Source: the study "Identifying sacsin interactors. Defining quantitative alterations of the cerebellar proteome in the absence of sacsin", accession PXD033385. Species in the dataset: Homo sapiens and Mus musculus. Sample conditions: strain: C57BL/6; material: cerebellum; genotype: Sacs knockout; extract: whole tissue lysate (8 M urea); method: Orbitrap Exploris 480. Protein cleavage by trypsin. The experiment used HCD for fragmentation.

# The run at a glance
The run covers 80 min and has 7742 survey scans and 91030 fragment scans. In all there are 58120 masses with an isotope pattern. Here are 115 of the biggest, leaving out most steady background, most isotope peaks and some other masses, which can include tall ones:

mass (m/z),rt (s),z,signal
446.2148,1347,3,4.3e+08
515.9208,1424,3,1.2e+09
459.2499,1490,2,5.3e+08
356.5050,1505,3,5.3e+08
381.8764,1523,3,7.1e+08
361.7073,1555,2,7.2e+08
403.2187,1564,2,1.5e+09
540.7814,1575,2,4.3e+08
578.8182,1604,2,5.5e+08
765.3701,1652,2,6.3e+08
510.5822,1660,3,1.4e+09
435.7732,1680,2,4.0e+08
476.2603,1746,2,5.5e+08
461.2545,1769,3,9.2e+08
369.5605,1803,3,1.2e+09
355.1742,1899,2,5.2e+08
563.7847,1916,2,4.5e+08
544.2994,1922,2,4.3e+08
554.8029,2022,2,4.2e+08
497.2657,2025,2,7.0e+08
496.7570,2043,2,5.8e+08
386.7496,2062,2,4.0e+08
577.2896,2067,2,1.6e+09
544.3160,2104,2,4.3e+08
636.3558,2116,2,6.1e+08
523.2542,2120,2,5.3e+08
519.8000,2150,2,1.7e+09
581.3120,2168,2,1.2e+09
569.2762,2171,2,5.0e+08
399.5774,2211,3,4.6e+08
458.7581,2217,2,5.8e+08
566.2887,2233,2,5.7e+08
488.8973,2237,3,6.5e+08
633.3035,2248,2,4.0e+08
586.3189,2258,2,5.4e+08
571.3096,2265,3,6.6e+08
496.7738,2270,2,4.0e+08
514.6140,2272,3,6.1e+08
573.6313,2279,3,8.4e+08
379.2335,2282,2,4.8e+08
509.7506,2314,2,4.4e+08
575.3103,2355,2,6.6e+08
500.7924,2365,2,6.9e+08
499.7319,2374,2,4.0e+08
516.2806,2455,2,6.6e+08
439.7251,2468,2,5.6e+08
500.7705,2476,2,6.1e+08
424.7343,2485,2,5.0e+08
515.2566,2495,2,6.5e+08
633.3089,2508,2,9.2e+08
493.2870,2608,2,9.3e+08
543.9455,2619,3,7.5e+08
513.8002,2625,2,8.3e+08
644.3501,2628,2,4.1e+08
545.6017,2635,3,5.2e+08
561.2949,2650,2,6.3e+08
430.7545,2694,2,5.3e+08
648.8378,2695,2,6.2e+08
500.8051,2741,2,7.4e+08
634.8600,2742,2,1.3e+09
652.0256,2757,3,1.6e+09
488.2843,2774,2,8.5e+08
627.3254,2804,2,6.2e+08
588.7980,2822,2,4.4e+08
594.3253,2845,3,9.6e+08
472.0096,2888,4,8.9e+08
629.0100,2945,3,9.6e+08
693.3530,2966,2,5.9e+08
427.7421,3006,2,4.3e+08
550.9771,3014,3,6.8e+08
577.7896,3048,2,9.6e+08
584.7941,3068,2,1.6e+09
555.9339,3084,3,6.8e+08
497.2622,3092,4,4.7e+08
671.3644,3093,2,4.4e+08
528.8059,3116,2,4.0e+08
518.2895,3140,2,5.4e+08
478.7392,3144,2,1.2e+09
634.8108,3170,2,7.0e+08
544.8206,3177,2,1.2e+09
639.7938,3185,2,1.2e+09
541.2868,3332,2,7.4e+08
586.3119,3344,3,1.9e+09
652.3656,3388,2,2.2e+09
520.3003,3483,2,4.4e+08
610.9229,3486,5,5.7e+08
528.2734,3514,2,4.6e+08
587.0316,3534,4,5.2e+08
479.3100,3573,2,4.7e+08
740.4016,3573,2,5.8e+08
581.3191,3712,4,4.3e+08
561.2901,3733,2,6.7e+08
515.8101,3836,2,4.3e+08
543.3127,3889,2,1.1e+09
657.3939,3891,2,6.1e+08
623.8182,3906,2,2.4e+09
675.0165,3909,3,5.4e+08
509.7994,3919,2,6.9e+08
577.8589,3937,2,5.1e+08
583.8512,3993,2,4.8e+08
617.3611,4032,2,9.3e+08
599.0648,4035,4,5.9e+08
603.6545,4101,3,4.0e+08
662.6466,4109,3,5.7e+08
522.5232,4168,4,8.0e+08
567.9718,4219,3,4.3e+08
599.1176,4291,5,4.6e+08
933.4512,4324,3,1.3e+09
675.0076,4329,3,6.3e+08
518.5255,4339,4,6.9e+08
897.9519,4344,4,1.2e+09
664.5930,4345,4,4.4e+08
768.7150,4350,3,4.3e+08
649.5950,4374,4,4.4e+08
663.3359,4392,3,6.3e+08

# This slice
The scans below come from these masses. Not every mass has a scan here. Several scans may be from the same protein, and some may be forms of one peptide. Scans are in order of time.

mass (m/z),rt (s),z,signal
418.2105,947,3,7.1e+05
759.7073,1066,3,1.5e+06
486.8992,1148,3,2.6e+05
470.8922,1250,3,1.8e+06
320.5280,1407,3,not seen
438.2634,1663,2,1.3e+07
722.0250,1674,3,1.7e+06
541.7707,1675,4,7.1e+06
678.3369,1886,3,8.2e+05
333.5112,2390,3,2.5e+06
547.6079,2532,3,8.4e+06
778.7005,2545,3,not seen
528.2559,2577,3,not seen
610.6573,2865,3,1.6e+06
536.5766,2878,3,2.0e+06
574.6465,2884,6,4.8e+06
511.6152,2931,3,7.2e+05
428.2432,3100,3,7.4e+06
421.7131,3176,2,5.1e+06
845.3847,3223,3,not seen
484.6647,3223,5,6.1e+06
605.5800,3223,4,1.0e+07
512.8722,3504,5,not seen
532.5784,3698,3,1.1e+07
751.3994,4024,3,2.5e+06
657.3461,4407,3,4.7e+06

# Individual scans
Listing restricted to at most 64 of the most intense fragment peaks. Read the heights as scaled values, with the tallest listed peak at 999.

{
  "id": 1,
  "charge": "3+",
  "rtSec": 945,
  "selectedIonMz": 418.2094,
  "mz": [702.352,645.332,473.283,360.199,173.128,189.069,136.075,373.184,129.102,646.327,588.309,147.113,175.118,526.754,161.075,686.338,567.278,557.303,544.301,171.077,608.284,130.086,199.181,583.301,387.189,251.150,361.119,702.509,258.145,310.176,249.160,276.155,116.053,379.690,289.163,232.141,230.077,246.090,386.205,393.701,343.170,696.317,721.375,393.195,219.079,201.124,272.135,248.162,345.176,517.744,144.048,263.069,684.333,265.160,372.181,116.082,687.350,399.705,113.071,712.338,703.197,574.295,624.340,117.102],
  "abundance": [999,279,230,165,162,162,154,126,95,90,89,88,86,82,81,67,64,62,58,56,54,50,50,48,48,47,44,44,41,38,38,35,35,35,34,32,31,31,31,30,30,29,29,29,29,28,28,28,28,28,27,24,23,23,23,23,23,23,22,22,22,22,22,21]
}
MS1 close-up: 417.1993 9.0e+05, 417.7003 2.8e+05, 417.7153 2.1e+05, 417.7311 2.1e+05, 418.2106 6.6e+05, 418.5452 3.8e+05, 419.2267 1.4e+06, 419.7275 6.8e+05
Best hit: SLRAEEYQEK
Match confidence: almost certain
Marked peaks:
mz,ion
173.128,a2
136.075,imm(Y)
129.102,y1-H2O
147.113,y1
526.754,y8²⁺
686.338,b6
567.278,y4
557.303,b5
130.086,y1-NH3
583.301,y9²⁺
387.189,y3-NH3
258.145,y2-H2O
276.155,y2
386.205,y3-H2O
696.317,y5
201.124,b2
517.744,y8-H2O²⁺
574.295,y9-H2O²⁺

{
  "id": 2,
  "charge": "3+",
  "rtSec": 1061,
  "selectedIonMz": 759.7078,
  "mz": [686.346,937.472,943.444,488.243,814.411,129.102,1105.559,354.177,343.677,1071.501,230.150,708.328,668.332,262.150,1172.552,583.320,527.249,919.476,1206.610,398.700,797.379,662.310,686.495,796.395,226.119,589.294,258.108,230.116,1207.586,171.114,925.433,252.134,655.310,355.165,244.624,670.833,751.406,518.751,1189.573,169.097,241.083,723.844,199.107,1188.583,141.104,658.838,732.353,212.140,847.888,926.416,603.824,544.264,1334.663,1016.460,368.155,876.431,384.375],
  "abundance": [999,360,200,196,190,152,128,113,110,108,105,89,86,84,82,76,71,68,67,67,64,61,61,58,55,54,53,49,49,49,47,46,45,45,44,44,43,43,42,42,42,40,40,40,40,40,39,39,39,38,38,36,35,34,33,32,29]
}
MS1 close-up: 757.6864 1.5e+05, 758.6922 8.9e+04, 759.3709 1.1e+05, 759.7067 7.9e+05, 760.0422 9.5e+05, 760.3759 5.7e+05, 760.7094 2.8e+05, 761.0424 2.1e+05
Best hit: TKPQQPAGEPATQEQPTPESR
Match confidence: almost certain
Marked peaks:
mz,ion
686.346,y6
937.472,b9
943.444,y8
488.243,y4
814.411,y7
1105.559,b11
354.177,int(PQQ)
343.677,y6²⁺
1071.501,y9
230.150,b2
668.332,y6-H2O
262.150,y2
1172.552,y10
583.320,b5
527.249,y9-H2O²⁺
919.476,b9-H2O
1206.610,b12
398.700,y7-H2O²⁺
797.379,y7-NH3
662.310,y12-NH3²⁺
796.395,b15²⁺
226.119,int(PQ)
589.294,y5
258.108,int(QE)
171.114,int(PT-CO)
925.433,y8-H2O
244.624,y4²⁺
670.833,y12²⁺
751.406,b7
1189.573,b12-NH3
169.097,int(PA)
723.844,b14-NH3²⁺
199.107,int(PT)
1188.583,b12-H2O
141.104,int(PA-CO)
658.838,b13-H2O²⁺
732.353,b14²⁺
212.140,b2-H2O
847.888,y16²⁺
926.416,y8-NH3
1334.663,b13

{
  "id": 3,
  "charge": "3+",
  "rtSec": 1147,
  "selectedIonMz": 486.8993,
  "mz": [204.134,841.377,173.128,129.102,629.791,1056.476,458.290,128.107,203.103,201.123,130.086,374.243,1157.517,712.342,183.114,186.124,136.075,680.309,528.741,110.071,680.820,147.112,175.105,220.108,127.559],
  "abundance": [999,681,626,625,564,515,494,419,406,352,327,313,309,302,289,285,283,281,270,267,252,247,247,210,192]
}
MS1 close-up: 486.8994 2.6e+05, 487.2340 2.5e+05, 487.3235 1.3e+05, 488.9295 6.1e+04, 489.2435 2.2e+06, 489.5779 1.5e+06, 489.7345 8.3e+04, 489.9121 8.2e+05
Best hit: VTTTSQEYDRMK
Match confidence: almost certain
Marked peaks:
mz,ion
841.377,y6
173.128,a2
129.102,y1-H2O
629.791,y10²⁺
1056.476,y8
203.103,int(TT)
201.123,b2
130.086,y1-NH3
1157.517,y9
712.342,y5
183.114,b2-H2O
136.075,imm(Y)
680.309,y11²⁺
528.741,y8²⁺
147.112,y1
175.105,int(TT-CO)

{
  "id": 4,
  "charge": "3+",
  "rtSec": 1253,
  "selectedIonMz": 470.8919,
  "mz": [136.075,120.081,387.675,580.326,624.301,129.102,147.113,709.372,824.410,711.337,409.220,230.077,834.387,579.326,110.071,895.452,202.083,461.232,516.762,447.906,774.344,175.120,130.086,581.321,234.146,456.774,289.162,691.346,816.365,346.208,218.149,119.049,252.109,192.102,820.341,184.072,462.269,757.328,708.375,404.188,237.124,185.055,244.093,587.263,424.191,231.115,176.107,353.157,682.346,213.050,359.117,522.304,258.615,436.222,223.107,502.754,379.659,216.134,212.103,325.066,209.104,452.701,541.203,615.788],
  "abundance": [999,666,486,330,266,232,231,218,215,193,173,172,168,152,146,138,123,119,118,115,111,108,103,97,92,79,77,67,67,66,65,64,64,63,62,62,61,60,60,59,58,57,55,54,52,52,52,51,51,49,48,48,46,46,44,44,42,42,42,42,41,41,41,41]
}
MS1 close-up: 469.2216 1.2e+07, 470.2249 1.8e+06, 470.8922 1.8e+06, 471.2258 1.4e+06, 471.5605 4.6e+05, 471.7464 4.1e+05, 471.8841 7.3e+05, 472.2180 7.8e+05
Best hit: YTNHALSYDQAK
Match confidence: almost certain
Marked peaks:
mz,ion
136.075,imm(Y)
624.301,y5
129.102,y1-H2O
147.113,y1
824.410,y7
711.337,y6
409.220,int(HALS)
110.071,imm(H)
895.452,y8
461.232,y4
516.762,y9²⁺
130.086,y1-NH3
346.208,y3
218.149,y2
237.124,a2
587.263,b5
424.191,int(TNHA)
353.157,int(TNH)
258.615,b4²⁺
615.788,y11-NH3²⁺

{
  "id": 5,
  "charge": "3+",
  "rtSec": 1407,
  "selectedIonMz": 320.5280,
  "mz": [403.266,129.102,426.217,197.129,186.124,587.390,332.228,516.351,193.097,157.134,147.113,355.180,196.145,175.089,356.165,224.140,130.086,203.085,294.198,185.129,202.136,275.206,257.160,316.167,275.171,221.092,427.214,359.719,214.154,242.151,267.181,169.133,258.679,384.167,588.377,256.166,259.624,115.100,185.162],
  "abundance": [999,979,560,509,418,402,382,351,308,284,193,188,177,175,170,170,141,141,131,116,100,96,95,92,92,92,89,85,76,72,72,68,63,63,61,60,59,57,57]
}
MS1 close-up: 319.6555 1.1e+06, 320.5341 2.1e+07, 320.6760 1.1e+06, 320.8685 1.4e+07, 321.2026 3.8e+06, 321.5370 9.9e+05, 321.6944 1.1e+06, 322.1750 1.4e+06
Best hit: QLMALAGKK
Match confidence: almost certain
Marked peaks:
mz,ion
403.266,y4
129.102,y1-H2O
426.217,b4-H2O
186.124,int(GK)
587.390,y6
332.228,y3
516.351,y5
157.134,int(AL-CO)
147.113,y1
355.180,b3-H2O
175.089,int(MA-CO)
356.165,b3-NH3
224.140,b2-H2O
130.086,y1-NH3
203.085,int(MA)
294.198,y6²⁺
185.129,int(AL)
202.136,y4²⁺
275.206,y2
257.160,int(AGK)
316.167,int(LMA)
359.719,y7²⁺
214.154,a2
242.151,b2
258.679,y5²⁺
256.166,int(ALA)

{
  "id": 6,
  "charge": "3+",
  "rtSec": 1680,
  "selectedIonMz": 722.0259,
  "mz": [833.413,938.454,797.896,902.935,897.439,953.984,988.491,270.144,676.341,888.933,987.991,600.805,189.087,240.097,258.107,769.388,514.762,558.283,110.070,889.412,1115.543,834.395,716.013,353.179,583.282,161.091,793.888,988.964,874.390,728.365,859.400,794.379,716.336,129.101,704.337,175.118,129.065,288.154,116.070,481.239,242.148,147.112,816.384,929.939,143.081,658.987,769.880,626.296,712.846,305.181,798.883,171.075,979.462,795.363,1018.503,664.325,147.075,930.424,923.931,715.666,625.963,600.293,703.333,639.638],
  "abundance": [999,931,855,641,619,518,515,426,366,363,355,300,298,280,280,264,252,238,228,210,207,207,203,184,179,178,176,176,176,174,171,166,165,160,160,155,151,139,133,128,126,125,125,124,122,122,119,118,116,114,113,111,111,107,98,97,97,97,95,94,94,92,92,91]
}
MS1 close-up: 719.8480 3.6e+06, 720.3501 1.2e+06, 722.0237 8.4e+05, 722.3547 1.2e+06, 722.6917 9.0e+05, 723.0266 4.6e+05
Best hit: EQLQAGWSVHPGAQTDRQR
Match confidence: highly likely
Marked peaks:
mz,ion
833.413,y15²⁺
797.896,y14²⁺
897.439,y16²⁺
953.984,y17²⁺
676.341,y12²⁺
888.933,y16-NH3²⁺
240.097,b2-H2O
258.107,b2
769.388,y13²⁺
514.762,y9²⁺
110.070,imm(H)
716.013,precursor-H2O³⁺
353.179,b3-H2O
175.118,y1
481.239,b4-H2O
795.363,b7-H2O

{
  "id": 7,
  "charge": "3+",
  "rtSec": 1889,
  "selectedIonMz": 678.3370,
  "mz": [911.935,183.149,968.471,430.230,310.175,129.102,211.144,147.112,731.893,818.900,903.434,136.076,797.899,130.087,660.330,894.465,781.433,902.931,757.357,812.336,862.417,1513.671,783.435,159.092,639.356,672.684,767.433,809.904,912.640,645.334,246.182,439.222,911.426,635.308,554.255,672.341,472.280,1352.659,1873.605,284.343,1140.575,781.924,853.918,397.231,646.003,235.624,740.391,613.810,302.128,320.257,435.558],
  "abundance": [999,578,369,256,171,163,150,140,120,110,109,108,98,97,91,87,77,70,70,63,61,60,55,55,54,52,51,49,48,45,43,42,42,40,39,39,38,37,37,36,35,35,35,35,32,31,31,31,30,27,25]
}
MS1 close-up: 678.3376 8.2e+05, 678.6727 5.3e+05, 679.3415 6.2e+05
Best hit: PIWQRPSKEVEEDEYK
Match confidence: almost certain
Marked peaks:
mz,ion
911.935,y14²⁺
183.149,a2
968.471,y15²⁺
310.175,y2
129.102,y1-H2O
211.144,b2
147.112,y1
818.900,y13²⁺
903.434,y14-NH3²⁺
136.076,imm(Y)
797.899,b13²⁺
130.087,y1-NH3
902.931,y14-H2O²⁺
812.336,y6
862.417,b14²⁺
159.092,imm(W)
809.904,y13-H2O²⁺
439.222,y3
554.255,y4
672.341,precursor-H2O³⁺
853.918,b14-NH3²⁺
397.231,b3
740.391,b12²⁺

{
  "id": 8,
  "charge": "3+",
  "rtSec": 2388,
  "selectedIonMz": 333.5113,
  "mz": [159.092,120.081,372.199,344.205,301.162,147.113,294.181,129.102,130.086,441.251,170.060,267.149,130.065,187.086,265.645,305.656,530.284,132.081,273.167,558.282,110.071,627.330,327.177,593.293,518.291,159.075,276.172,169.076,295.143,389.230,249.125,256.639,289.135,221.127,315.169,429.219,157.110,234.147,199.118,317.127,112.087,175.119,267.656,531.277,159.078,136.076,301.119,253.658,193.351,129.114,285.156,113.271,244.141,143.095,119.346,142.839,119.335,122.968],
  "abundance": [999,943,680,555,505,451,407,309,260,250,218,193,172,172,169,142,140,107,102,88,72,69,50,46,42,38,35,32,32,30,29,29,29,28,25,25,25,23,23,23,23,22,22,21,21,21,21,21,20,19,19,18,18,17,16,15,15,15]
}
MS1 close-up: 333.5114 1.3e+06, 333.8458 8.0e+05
Best hit: RSGAWFFK
Match confidence: almost certain
Marked peaks:
mz,ion
159.092,imm(W)
120.081,imm(F)
372.199,b4
344.205,a4
301.162,b3
147.113,y1
294.181,y2
129.102,y1-H2O
130.086,y1-NH3
441.251,y3
267.149,int(FF-CO)
305.656,y4-NH3²⁺
530.284,a5
273.167,a3
558.282,b5
627.330,y4
276.172,y2-H2O
295.143,int(FF)
221.127,y3²⁺
112.087,imm(R-NH3)
129.114,a1
244.141,b2

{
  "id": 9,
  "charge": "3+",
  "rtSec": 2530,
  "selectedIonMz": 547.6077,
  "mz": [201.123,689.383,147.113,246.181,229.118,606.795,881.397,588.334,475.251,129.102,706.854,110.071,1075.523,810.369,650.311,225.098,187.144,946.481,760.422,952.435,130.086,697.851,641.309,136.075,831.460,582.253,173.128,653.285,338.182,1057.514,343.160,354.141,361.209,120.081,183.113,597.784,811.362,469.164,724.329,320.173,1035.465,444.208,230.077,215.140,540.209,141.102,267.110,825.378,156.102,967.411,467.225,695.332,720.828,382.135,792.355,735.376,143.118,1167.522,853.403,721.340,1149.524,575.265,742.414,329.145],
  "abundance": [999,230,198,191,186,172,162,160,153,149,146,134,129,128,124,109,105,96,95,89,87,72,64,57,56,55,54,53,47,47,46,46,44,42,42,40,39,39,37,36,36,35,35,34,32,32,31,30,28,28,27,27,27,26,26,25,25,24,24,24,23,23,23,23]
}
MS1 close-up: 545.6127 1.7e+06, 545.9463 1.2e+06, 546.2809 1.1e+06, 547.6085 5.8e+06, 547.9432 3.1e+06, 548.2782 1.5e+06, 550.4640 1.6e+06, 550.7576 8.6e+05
Best hit: DLLSHEDAATLNDVK
Match confidence: almost certain
Marked peaks:
mz,ion
201.123,a2
689.383,y6
147.113,y1
246.181,y2
229.118,b2
606.795,y11²⁺
881.397,b8
588.334,y5
475.251,y4
129.102,y1-H2O
706.854,y13²⁺
110.071,imm(H)
1075.523,y10
810.369,b7
650.311,y12²⁺
225.098,int(SH)
187.144,int(TL-CO)
946.481,y9
760.422,y7
952.435,b9
130.086,y1-NH3
697.851,y13-H2O²⁺
641.309,y12-H2O²⁺
831.460,y8
338.182,int(LSH)
1057.514,y10-H2O
343.160,int(LND)
354.141,int(SHE)
361.209,y3
597.784,y11-H2O²⁺
469.164,int(SHED)
320.173,int(LSH-H2O)
1035.465,b10-H2O
444.208,int(TLND)
230.077,int(ND)
215.140,int(TL)
267.110,int(HE)
467.225,int(LSHE)
695.332,b6
382.135,int(HED)
792.355,b7-H2O
853.403,a8
742.414,y7-H2O
329.145,int(NDV)

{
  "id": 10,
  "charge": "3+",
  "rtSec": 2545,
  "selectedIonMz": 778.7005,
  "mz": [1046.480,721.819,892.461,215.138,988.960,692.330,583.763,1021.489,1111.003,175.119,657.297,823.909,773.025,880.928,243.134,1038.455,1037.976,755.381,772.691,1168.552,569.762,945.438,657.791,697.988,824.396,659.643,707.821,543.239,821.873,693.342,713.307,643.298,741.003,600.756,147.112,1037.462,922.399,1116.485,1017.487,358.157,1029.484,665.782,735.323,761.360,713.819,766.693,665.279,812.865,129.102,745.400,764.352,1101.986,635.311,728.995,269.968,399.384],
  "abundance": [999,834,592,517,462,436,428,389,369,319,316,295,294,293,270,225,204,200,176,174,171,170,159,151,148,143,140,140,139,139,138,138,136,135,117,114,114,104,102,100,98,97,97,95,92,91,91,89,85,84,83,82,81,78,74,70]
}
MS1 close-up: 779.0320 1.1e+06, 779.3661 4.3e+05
Best hit: LEDSENHRNAFEISGSMIER
Match confidence: almost certain
Marked peaks:
mz,ion
1046.480,y18²⁺
721.819,b12²⁺
892.461,y8
215.138,a2
988.960,y17²⁺
692.330,y6
583.763,b10²⁺
1021.489,y9
1111.003,y19²⁺
175.119,y1
657.297,b11²⁺
823.909,y14²⁺
773.025,precursor-NH3³⁺
880.928,y15²⁺
243.134,b2
1037.976,y18-NH3²⁺
755.381,y13²⁺
772.691,precursor-H2O³⁺
1168.552,y10
945.438,y16²⁺
697.988,y18³⁺
659.643,y17³⁺
821.873,b14²⁺
713.307,b12-NH3²⁺
741.003,y19³⁺
1037.462,y18-H2O²⁺
358.157,b3
761.360,y7-H2O
812.865,b14-H2O²⁺
1101.986,y19-H2O²⁺
635.311,y5

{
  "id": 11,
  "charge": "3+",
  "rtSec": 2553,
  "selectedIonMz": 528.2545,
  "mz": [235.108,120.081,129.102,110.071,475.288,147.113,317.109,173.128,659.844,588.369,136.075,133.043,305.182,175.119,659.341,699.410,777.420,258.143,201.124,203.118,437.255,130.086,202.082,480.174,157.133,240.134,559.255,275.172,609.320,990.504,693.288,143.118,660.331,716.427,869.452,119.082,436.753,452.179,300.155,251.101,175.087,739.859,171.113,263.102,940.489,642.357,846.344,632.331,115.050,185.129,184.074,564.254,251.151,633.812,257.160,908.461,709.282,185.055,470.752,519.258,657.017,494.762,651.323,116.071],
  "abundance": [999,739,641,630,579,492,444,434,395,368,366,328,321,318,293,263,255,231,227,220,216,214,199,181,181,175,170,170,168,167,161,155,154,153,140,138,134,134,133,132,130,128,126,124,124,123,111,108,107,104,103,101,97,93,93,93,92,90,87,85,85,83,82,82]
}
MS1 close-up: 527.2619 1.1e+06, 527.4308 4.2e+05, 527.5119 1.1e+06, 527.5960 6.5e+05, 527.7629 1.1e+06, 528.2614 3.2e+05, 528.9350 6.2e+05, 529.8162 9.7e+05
Best hit: SNDYIGGC(cam)QLGISAK
Match confidence: almost certain
Marked peaks:
mz,ion
129.102,y1-H2O
475.288,y5
147.113,y1
317.109,b3
588.369,y6
136.075,imm(Y)
133.043,imm(C(cam))
305.182,y3
699.410,y7-NH3
258.143,int(GIS)
201.124,y2-NH3
130.086,y1-NH3
202.082,b2
480.174,b4
240.134,int(GIS-H2O)
990.504,y10
716.427,y7
452.179,a4
184.074,b2-H2O
185.055,b2-NH3

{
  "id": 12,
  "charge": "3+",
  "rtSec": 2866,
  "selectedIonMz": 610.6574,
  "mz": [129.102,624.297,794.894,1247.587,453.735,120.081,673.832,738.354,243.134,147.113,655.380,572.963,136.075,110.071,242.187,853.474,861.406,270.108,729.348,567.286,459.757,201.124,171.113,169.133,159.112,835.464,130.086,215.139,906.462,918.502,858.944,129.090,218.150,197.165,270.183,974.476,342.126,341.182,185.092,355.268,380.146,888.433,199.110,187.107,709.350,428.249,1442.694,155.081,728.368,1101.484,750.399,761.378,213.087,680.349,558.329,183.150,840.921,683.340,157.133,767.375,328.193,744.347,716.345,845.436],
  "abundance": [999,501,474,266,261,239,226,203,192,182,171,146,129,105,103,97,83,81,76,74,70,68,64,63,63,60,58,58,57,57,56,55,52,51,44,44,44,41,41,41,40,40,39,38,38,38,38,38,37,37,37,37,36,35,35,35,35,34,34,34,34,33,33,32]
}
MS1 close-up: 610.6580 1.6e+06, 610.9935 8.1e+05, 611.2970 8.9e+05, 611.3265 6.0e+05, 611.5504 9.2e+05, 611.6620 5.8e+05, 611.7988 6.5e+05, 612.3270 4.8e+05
Best hit: IKLEVPEDLRQMC(cam)AK
Match confidence: almost certain
Marked peaks:
mz,ion
129.102,y1-H2O
624.297,y10²⁺
794.894,y13²⁺
1247.587,y10
453.735,y7²⁺
673.832,y11²⁺
738.354,y12²⁺
243.134,int(LE)
147.113,y1
572.963,y14³⁺
242.187,b2
729.348,y12-H2O²⁺
201.124,y2-NH3
169.133,b3-H2O²⁺
130.086,y1-NH3
215.139,int(LE-CO)
906.462,y7
858.944,y14²⁺
218.150,y2
355.268,b3

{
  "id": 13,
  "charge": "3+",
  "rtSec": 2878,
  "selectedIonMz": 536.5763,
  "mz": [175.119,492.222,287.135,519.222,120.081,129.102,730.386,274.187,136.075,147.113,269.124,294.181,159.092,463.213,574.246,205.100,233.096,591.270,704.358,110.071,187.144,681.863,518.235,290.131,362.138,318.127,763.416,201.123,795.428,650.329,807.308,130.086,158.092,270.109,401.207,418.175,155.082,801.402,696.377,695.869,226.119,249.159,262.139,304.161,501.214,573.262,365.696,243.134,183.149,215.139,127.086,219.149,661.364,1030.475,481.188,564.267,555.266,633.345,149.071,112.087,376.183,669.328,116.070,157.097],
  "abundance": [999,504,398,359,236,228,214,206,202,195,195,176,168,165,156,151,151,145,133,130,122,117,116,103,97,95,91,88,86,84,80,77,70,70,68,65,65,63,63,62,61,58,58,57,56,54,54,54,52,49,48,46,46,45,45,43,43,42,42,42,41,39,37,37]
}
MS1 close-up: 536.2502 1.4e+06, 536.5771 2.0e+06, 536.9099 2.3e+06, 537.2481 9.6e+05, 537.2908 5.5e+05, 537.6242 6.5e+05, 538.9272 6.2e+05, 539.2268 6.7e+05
Best hit: WMYPGDGPLQSNDK
Match confidence: almost certain
Marked peaks:
mz,ion
287.135,y5-H2O²⁺
129.102,y1-H2O
136.075,imm(Y)
147.113,y1
159.092,imm(W)
463.213,y4
574.246,y5-NH3
591.270,y5
704.358,y6
290.131,a2
318.127,b2
807.308,b7
130.086,y1-NH3
270.109,int(PGD)
401.207,y7²⁺
801.402,y7
262.139,y2
573.262,y5-H2O
1030.475,y10
481.188,b3
564.267,y11²⁺
555.266,y11-H2O²⁺
376.183,y3

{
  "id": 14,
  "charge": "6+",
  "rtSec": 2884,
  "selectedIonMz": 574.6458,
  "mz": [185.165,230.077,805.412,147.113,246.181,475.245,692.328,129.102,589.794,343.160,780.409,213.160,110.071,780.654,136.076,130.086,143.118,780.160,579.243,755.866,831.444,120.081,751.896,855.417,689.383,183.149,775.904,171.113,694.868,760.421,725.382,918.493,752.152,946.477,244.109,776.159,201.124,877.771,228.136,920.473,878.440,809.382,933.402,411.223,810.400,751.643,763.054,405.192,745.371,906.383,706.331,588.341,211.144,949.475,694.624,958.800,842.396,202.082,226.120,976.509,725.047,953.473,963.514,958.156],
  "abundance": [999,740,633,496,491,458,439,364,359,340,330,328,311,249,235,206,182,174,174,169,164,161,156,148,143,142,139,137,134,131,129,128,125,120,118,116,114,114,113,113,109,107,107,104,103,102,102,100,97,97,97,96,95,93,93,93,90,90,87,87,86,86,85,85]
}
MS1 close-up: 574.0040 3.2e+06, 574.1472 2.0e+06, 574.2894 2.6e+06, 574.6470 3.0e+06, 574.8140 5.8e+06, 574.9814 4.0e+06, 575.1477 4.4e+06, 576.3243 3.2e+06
Relative to scan 9, the neutral mass is about 1802.03 Da heavier. The peaks in common include scan 9's y1, y2, y4, y5, y6, y7, y8 and y9.
Best hit: LVINDLTYHVRPPKRDLLSHEDAATLNDVK
Match confidence: highly likely
Marked peaks:
mz,ion
185.165,a2
147.113,y1
246.181,y2
475.245,y4
129.102,y1-H2O
343.160,int(IND)
213.160,b2
110.071,imm(H)
136.076,imm(Y)
130.086,y1-NH3
831.444,y8
689.383,y6
760.421,y7
946.477,y9
588.341,y5
963.514,y25³⁺

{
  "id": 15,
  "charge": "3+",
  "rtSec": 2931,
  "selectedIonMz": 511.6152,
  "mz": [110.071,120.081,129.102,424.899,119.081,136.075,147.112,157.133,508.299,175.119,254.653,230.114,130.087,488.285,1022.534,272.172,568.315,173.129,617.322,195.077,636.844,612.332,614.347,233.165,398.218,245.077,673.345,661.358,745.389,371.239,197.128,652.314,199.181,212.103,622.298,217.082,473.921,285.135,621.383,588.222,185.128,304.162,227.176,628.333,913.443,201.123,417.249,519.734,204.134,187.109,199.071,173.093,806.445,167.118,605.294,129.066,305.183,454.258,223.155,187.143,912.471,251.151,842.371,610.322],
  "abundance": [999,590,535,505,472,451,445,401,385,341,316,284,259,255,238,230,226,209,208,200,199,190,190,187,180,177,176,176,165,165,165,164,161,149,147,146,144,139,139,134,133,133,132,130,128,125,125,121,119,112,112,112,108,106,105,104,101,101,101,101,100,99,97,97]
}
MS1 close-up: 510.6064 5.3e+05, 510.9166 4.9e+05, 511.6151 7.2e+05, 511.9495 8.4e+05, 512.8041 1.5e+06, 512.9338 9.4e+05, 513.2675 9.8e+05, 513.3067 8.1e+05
Best hit: IFHIDTNALHVPR
Match confidence: almost certain
Marked peaks:
mz,ion
110.071,imm(H)
120.081,imm(F)
424.899,y11³⁺
508.299,y4
175.119,y1
254.653,y4²⁺
1022.534,y9
272.172,y2
568.315,y10²⁺
636.844,y11²⁺
233.165,a2
398.218,b3
371.239,y3
473.921,y12³⁺
621.383,y5
628.333,y11-NH3²⁺
454.258,y8²⁺

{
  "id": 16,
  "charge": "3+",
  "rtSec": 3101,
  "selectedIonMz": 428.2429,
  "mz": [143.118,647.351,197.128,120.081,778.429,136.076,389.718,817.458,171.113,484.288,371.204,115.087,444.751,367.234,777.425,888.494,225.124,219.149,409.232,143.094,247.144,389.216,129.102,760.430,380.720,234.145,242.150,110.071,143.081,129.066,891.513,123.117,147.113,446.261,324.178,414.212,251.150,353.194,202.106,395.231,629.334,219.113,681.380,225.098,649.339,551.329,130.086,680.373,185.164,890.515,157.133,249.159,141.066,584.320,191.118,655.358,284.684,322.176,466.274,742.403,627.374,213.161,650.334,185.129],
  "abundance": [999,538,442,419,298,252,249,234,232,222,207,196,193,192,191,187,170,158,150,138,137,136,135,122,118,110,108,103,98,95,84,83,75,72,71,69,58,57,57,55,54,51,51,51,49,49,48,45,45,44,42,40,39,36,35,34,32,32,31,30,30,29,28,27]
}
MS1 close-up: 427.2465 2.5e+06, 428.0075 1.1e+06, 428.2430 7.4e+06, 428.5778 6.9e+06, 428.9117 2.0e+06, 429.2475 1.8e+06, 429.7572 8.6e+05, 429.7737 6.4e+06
Best hit: (pyro)-ELGIAGLYLHSK
Match confidence: more likely than not
Marked peaks:
mz,ion
143.118,int(LG-CO)
647.351,y5
197.128,a2
136.076,imm(Y)
817.458,y7
171.113,int(LG)
484.288,y4
371.204,y3
444.751,y8²⁺
367.234,a4
888.494,y8
225.124,b2
409.232,y7²⁺
129.102,y1-H2O
760.430,y6
380.720,y6²⁺
234.145,y2
242.150,int(GIA)
110.071,imm(H)
129.066,int(AG)
147.113,y1
324.178,y5²⁺
414.212,int(YLH)
251.150,int(LH)
353.194,y3-H2O
395.231,b4
225.098,int(HS)
130.086,y1-NH3
157.133,int(IA-CO)
466.274,y4-H2O
185.129,int(IA)

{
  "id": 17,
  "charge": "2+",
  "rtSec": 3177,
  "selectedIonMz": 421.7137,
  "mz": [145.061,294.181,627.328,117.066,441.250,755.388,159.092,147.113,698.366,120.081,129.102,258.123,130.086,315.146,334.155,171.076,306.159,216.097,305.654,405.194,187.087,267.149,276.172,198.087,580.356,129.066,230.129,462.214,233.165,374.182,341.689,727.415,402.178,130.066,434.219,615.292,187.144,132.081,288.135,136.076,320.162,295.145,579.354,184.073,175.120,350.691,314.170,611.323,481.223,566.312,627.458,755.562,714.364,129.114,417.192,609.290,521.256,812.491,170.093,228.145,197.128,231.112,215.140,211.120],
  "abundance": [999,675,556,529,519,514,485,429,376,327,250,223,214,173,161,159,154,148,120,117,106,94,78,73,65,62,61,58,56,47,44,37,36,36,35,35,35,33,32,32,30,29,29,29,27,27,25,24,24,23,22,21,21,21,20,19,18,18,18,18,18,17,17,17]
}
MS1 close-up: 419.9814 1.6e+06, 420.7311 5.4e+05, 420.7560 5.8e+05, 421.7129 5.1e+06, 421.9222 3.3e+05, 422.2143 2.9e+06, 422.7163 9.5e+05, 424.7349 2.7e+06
Compared with scan 8, the neutral mass is about 156.10 Da lighter. Shared peaks include scan 8's y1, y2, y3 and y4. Moved by the same mass: scan 8's b3 to 145.061 (b2 here), b4 to 216.097 (b3 here), b5 to 402.178 (b4 here).
Best hit: SGAWFFK
Match confidence: almost certain
Marked peaks:
mz,ion
145.061,b2
294.181,y2
627.328,y4
117.066,a2
441.250,y3
755.388,y6
159.092,imm(W)
147.113,y1
698.366,y5
120.081,imm(F)
129.102,y1-H2O
258.123,int(AW)
130.086,y1-NH3
315.146,int(GAW)
334.155,int(WF)
306.159,int(WF-CO)
216.097,b3
305.654,y4-NH3²⁺
405.194,int(AWF)
267.149,int(FF-CO)
276.172,y2-H2O
198.087,b3-H2O
129.066,int(GA)
230.129,int(AW-CO)
462.214,int(GAWF)
374.182,a4
402.178,b4
295.145,int(FF)
314.170,y4²⁺
481.223,int(WFF)

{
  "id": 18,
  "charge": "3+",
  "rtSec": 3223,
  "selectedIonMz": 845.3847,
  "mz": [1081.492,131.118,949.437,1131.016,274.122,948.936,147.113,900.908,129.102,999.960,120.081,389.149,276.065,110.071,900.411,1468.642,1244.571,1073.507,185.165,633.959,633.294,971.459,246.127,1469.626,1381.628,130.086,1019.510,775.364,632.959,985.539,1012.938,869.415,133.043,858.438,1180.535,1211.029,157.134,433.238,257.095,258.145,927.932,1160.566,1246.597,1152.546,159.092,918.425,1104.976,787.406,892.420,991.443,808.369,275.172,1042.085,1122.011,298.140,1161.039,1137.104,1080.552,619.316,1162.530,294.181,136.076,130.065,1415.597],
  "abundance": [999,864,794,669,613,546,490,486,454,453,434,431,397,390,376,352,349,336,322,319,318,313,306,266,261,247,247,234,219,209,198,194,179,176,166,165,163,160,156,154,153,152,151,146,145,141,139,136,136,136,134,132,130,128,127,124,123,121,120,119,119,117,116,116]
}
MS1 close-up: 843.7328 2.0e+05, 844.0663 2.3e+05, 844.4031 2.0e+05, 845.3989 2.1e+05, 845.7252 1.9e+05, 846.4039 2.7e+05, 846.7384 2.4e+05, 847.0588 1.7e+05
Best hit: LC(cam)DFGSATTISHYPDYSWSAQK
Match confidence: almost certain
Marked peaks:
mz,ion
1081.492,y9
1131.016,y20²⁺
274.122,b2
147.113,y1
129.102,y1-H2O
999.960,y18²⁺
120.081,imm(F)
389.149,b3
276.065,int(C(cam)D)
110.071,imm(H)
1468.642,y12
1244.571,y10
1073.507,y19²⁺
971.459,y17²⁺
246.127,a2
1381.628,y11
130.086,y1-NH3
869.415,y7
133.043,imm(C(cam))
1211.029,y21²⁺
433.238,y4
258.145,y2-NH3
927.932,y16²⁺
159.092,imm(W)
892.420,y15²⁺
991.443,y18-NH3²⁺
275.172,y2
1122.011,y20-H2O²⁺
619.316,y5
136.076,imm(Y)

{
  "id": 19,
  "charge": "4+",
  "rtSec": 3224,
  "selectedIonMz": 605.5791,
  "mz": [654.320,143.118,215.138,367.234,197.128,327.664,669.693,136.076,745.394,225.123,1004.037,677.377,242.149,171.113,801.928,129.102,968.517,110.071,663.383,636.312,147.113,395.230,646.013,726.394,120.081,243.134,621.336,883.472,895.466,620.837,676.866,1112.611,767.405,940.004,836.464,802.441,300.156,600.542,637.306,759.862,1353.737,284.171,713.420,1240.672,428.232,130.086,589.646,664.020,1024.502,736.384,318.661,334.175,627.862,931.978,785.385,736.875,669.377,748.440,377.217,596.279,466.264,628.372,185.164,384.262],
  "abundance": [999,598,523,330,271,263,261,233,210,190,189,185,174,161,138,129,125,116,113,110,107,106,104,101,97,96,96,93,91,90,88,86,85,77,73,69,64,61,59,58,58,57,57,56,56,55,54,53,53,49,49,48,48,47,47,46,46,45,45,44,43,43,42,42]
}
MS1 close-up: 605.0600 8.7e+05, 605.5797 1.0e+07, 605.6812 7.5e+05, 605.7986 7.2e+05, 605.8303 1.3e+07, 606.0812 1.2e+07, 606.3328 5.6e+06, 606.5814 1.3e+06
Best hit: ELGIAGLYLHSKLEQIPEGSHK
Match confidence: almost certain
Marked peaks:
mz,ion
654.320,y6
143.118,int(LG-CO)
215.138,a2
327.664,y6²⁺
669.693,y18³⁺
136.076,imm(Y)
745.394,y13²⁺
225.123,b2-H2O
1004.037,y18²⁺
242.149,int(QI)
171.113,int(LG)
801.928,y14²⁺
129.102,y1-H2O
968.517,y17²⁺
110.071,imm(H)
636.312,y6-H2O
147.113,y1
395.230,b4-H2O
646.013,y17³⁺
726.394,y20³⁺
243.134,b2
883.472,y15²⁺
895.466,y8
676.866,y12²⁺
767.405,y7
940.004,y16²⁺
300.156,b3
284.171,y2
130.086,y1-NH3
1024.502,y9
736.384,y13-H2O²⁺
318.661,y6-H2O²⁺
334.175,int(GLY)
736.875,y13-NH3²⁺
466.264,b5-H2O

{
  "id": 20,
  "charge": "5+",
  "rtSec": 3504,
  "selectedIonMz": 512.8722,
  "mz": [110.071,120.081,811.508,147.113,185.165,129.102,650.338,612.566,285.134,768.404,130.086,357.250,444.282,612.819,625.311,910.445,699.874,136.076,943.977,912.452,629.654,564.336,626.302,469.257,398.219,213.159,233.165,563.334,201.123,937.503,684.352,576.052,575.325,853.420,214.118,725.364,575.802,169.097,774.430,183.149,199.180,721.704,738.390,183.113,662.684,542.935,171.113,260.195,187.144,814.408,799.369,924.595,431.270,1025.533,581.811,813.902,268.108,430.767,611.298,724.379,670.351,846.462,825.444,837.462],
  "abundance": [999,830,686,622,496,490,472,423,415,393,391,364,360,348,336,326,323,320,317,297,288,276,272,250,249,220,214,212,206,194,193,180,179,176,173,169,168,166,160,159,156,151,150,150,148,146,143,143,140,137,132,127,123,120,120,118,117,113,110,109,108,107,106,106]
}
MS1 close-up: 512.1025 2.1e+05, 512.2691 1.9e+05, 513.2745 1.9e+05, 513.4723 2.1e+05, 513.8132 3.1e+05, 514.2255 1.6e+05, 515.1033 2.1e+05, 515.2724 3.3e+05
Best hit: IFHIDTNALHVPRDGAEVMSPLK
Match confidence: almost certain
Marked peaks:
mz,ion
110.071,imm(H)
120.081,imm(F)
147.113,y1
129.102,y1-H2O
650.338,y12²⁺
285.134,int(FH)
768.404,y14²⁺
130.086,y1-NH3
357.250,y3
444.282,y4
699.874,y13²⁺
943.977,b17²⁺
912.452,b8
629.654,b17³⁺
398.219,b3
233.165,a2
575.325,y5
662.684,b18³⁺
260.195,y2
1025.533,b9

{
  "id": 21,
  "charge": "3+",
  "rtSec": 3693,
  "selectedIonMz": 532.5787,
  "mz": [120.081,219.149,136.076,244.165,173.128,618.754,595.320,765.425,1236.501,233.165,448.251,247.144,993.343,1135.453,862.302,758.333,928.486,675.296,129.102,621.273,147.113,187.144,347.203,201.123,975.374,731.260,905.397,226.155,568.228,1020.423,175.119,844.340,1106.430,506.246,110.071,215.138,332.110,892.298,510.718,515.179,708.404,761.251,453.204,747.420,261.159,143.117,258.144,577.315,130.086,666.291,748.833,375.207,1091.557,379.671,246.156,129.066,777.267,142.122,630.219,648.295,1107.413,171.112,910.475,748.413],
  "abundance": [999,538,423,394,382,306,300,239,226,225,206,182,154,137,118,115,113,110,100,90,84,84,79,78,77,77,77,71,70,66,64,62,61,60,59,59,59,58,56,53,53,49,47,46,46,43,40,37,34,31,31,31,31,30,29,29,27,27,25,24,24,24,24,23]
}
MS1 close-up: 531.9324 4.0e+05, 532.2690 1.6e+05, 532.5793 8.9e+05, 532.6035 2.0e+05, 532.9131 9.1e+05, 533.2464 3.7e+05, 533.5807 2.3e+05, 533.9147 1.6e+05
Best hit: VFITDDFHDMMPK
Match confidence: almost certain
Marked peaks:
mz,ion
120.081,imm(F)
219.149,a2
244.165,y2
618.754,y10²⁺
1236.501,y10
233.165,int(FI-CO)
247.144,b2
1135.453,y9
758.333,y6
675.296,y11²⁺
129.102,y1-H2O
621.273,y5
147.113,y1
187.144,int(IT-CO)
905.397,y7
226.155,y2-H2O
568.228,y9²⁺
1020.423,y8
506.246,y4
110.071,imm(H)
215.138,int(IT)
332.110,int(TDD)
510.718,y8²⁺
453.204,y7²⁺
261.159,int(FI)
130.086,y1-NH3
666.291,y11-H2O²⁺
748.833,y12²⁺
375.207,y3
379.671,y6²⁺

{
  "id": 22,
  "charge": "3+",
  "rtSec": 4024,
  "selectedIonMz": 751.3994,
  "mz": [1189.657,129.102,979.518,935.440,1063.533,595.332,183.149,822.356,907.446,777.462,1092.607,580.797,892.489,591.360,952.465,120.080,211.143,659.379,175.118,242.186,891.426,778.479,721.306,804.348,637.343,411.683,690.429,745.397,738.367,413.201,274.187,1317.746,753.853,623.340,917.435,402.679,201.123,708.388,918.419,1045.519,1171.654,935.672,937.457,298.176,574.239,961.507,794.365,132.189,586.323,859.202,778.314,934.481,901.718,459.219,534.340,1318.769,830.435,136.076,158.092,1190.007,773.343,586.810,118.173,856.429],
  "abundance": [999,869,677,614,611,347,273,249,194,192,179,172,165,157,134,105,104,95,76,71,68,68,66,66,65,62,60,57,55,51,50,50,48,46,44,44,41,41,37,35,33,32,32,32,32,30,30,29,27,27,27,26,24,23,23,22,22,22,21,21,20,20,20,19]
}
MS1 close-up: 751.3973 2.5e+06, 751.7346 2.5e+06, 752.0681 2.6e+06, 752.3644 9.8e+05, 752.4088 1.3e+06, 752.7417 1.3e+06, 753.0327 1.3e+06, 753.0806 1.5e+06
Best hit: ERC(cam)QFTLKPISDSVGVFLR
Match confidence: almost certain
Marked peaks:
mz,ion
1189.657,y11
979.518,y9
935.440,b7
1063.533,b8
595.332,y11²⁺
183.149,int(PI-CO)
822.356,b6
907.446,a7
777.462,y7
1092.607,y10
580.797,b9²⁺
892.489,y8
591.360,y5
120.080,imm(F)
211.143,int(PI)
659.379,y12²⁺
175.118,y1
242.186,int(LK)
721.306,b5
804.348,b6-H2O
637.343,b10²⁺
411.683,b6²⁺
690.429,y6
745.397,precursor-H2O³⁺
738.367,b12²⁺
413.201,int(PISD)
1317.746,y12
917.435,b7-H2O
402.679,b6-H2O²⁺
201.123,int(IS)
708.388,y18³⁺
918.419,b7-NH3
1045.519,b8-H2O
1171.654,y11-H2O
298.176,int(PIS)
574.239,b4
961.507,y9-H2O
794.365,a6
586.323,y11-H2O²⁺
459.219,b7-H2O²⁺
534.340,y4
158.092,y1-NH3

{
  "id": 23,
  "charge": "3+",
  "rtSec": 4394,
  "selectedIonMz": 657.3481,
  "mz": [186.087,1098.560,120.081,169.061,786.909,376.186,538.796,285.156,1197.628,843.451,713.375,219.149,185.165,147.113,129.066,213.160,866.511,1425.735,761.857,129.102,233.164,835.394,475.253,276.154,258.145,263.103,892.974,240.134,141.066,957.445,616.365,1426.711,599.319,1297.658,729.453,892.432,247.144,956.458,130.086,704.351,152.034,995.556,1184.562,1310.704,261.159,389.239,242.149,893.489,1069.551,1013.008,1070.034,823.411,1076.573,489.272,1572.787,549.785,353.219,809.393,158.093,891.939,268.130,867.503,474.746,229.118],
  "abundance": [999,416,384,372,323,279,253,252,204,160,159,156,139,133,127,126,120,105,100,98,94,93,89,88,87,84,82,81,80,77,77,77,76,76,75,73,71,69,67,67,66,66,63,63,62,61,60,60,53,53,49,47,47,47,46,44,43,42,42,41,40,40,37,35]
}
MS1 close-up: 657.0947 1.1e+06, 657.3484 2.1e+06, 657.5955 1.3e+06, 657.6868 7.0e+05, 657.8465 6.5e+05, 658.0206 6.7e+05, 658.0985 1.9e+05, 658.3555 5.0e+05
Best hit: GQVLFDLVCEHLNLLEK
Match confidence: almost certain
Marked peaks:
mz,ion
186.087,b2
1098.560,y9
120.081,imm(F)
169.061,b2-NH3
786.909,y13²⁺
376.186,int(LFD)
285.156,b3
1197.628,y10
843.451,y14²⁺
713.375,y12²⁺
185.165,int(VL-CO)
147.113,y1
213.160,int(VL)
866.511,y7
1425.735,y12
129.102,y1-H2O
233.164,int(LF-CO)
475.253,int(VLFD)
276.154,y2
258.145,y2-H2O
263.103,int(FD)
892.974,y15²⁺
616.365,y5
599.319,y10²⁺
729.453,y6
130.086,y1-NH3
995.556,y8
1310.704,y11
261.159,int(LF)
389.239,y3
489.272,y8-H2O²⁺
549.785,y9²⁺
158.093,a2
268.130,b3-NH3
229.118,int(DL)

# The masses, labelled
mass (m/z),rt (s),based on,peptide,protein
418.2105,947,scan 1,SLRAEEYQEK,Scyl1
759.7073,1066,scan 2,TKPQQPAGEPATQEQPTPESR,Rph3a
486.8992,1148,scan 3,VTTTSQEYDRMK,Gak
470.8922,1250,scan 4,YTNHALSYDQAK,Exog
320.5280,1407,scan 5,QLMALAGKK,Map4
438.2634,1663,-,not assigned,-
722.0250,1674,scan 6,EQLQAGWSVHPGAQTDRQR,Rph3a
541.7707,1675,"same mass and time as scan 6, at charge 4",EQLQAGWSVHPGAQTDRQR,Rph3a
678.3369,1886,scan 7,PIWQRPSKEVEEDEYK,Hsp90b1
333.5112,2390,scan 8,RSGAWFFK,Rph3a
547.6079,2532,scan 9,DLLSHEDAATLNDVK,Mcu
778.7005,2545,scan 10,LEDSENHRNAFEISGSMIER,Arhgef7
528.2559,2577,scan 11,SNDYIGGC(cam)QLGISAK,Rph3a
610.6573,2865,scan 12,IKLEVPEDLRQMC(cam)AK,Fmr1
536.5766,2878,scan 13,WMYPGDGPLQSNDK,Rph3a
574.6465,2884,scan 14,LVINDLTYHVRPPKRDLLSHEDAATLNDVK,Mcu
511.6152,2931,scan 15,IFHIDTNALHVPR,Actl6b
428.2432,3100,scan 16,(pyro)-ELGIAGLYLHSK (uncertain),"Map4, if the peptide is right"
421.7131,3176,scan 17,SGAWFFK,Rph3a
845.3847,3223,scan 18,LC(cam)DFGSATTISHYPDYSWSAQK,Gak
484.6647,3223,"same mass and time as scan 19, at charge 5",ELGIAGLYLHSKLEQIPEGSHK,Map4
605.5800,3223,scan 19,ELGIAGLYLHSKLEQIPEGSHK,Map4
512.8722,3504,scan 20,IFHIDTNALHVPRDGAEVMSPLK,Actl6b
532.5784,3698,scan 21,VFITDDFHDMMPK,Hsp90b1
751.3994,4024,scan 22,ERC(cam)QFTLKPISDSVGVFLR,Mcu
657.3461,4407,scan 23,GQVLFDLVCEHLNLLEK,Epb41l1

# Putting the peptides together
- Scans 2, 6, 8, 11, 13 and 17: 6 peptides of Rabphilin-3A (Rph3a, P47708). These scans cover residues 9-41, 149-156, 172-192 and 634-648 of its 681 residues.
- Scans 3 and 18: 2 peptides of Cyclin-G-associated kinase (Gak, Q99KY4). These scans cover residues 189-210 and 606-617 of its 1305 residues.
- Scans 5 and 19: 2 peptides of Microtubule-associated protein (Map4, E9PZ43). These scans cover residues 409-430 and 455-463 of its 933 residues. Scan 16 may belong here too.
- Scans 7 and 21: 2 peptides of Endoplasmin (Hsp90b1, P08113). These scans cover residues 341-356 and 416-428 of its 802 residues.
- Scans 9, 14 and 22: 3 peptides of Calcium uniporter protein, mitochondrial (Mcu, Q3UMR5). These scans cover residues 94-112 and 150-179 of its 350 residues.
- Scans 15 and 20: 2 peptides of Actin-like protein 6B (Actl6b, Q99MR0). These scans cover residues 64-86 of its 426 residues.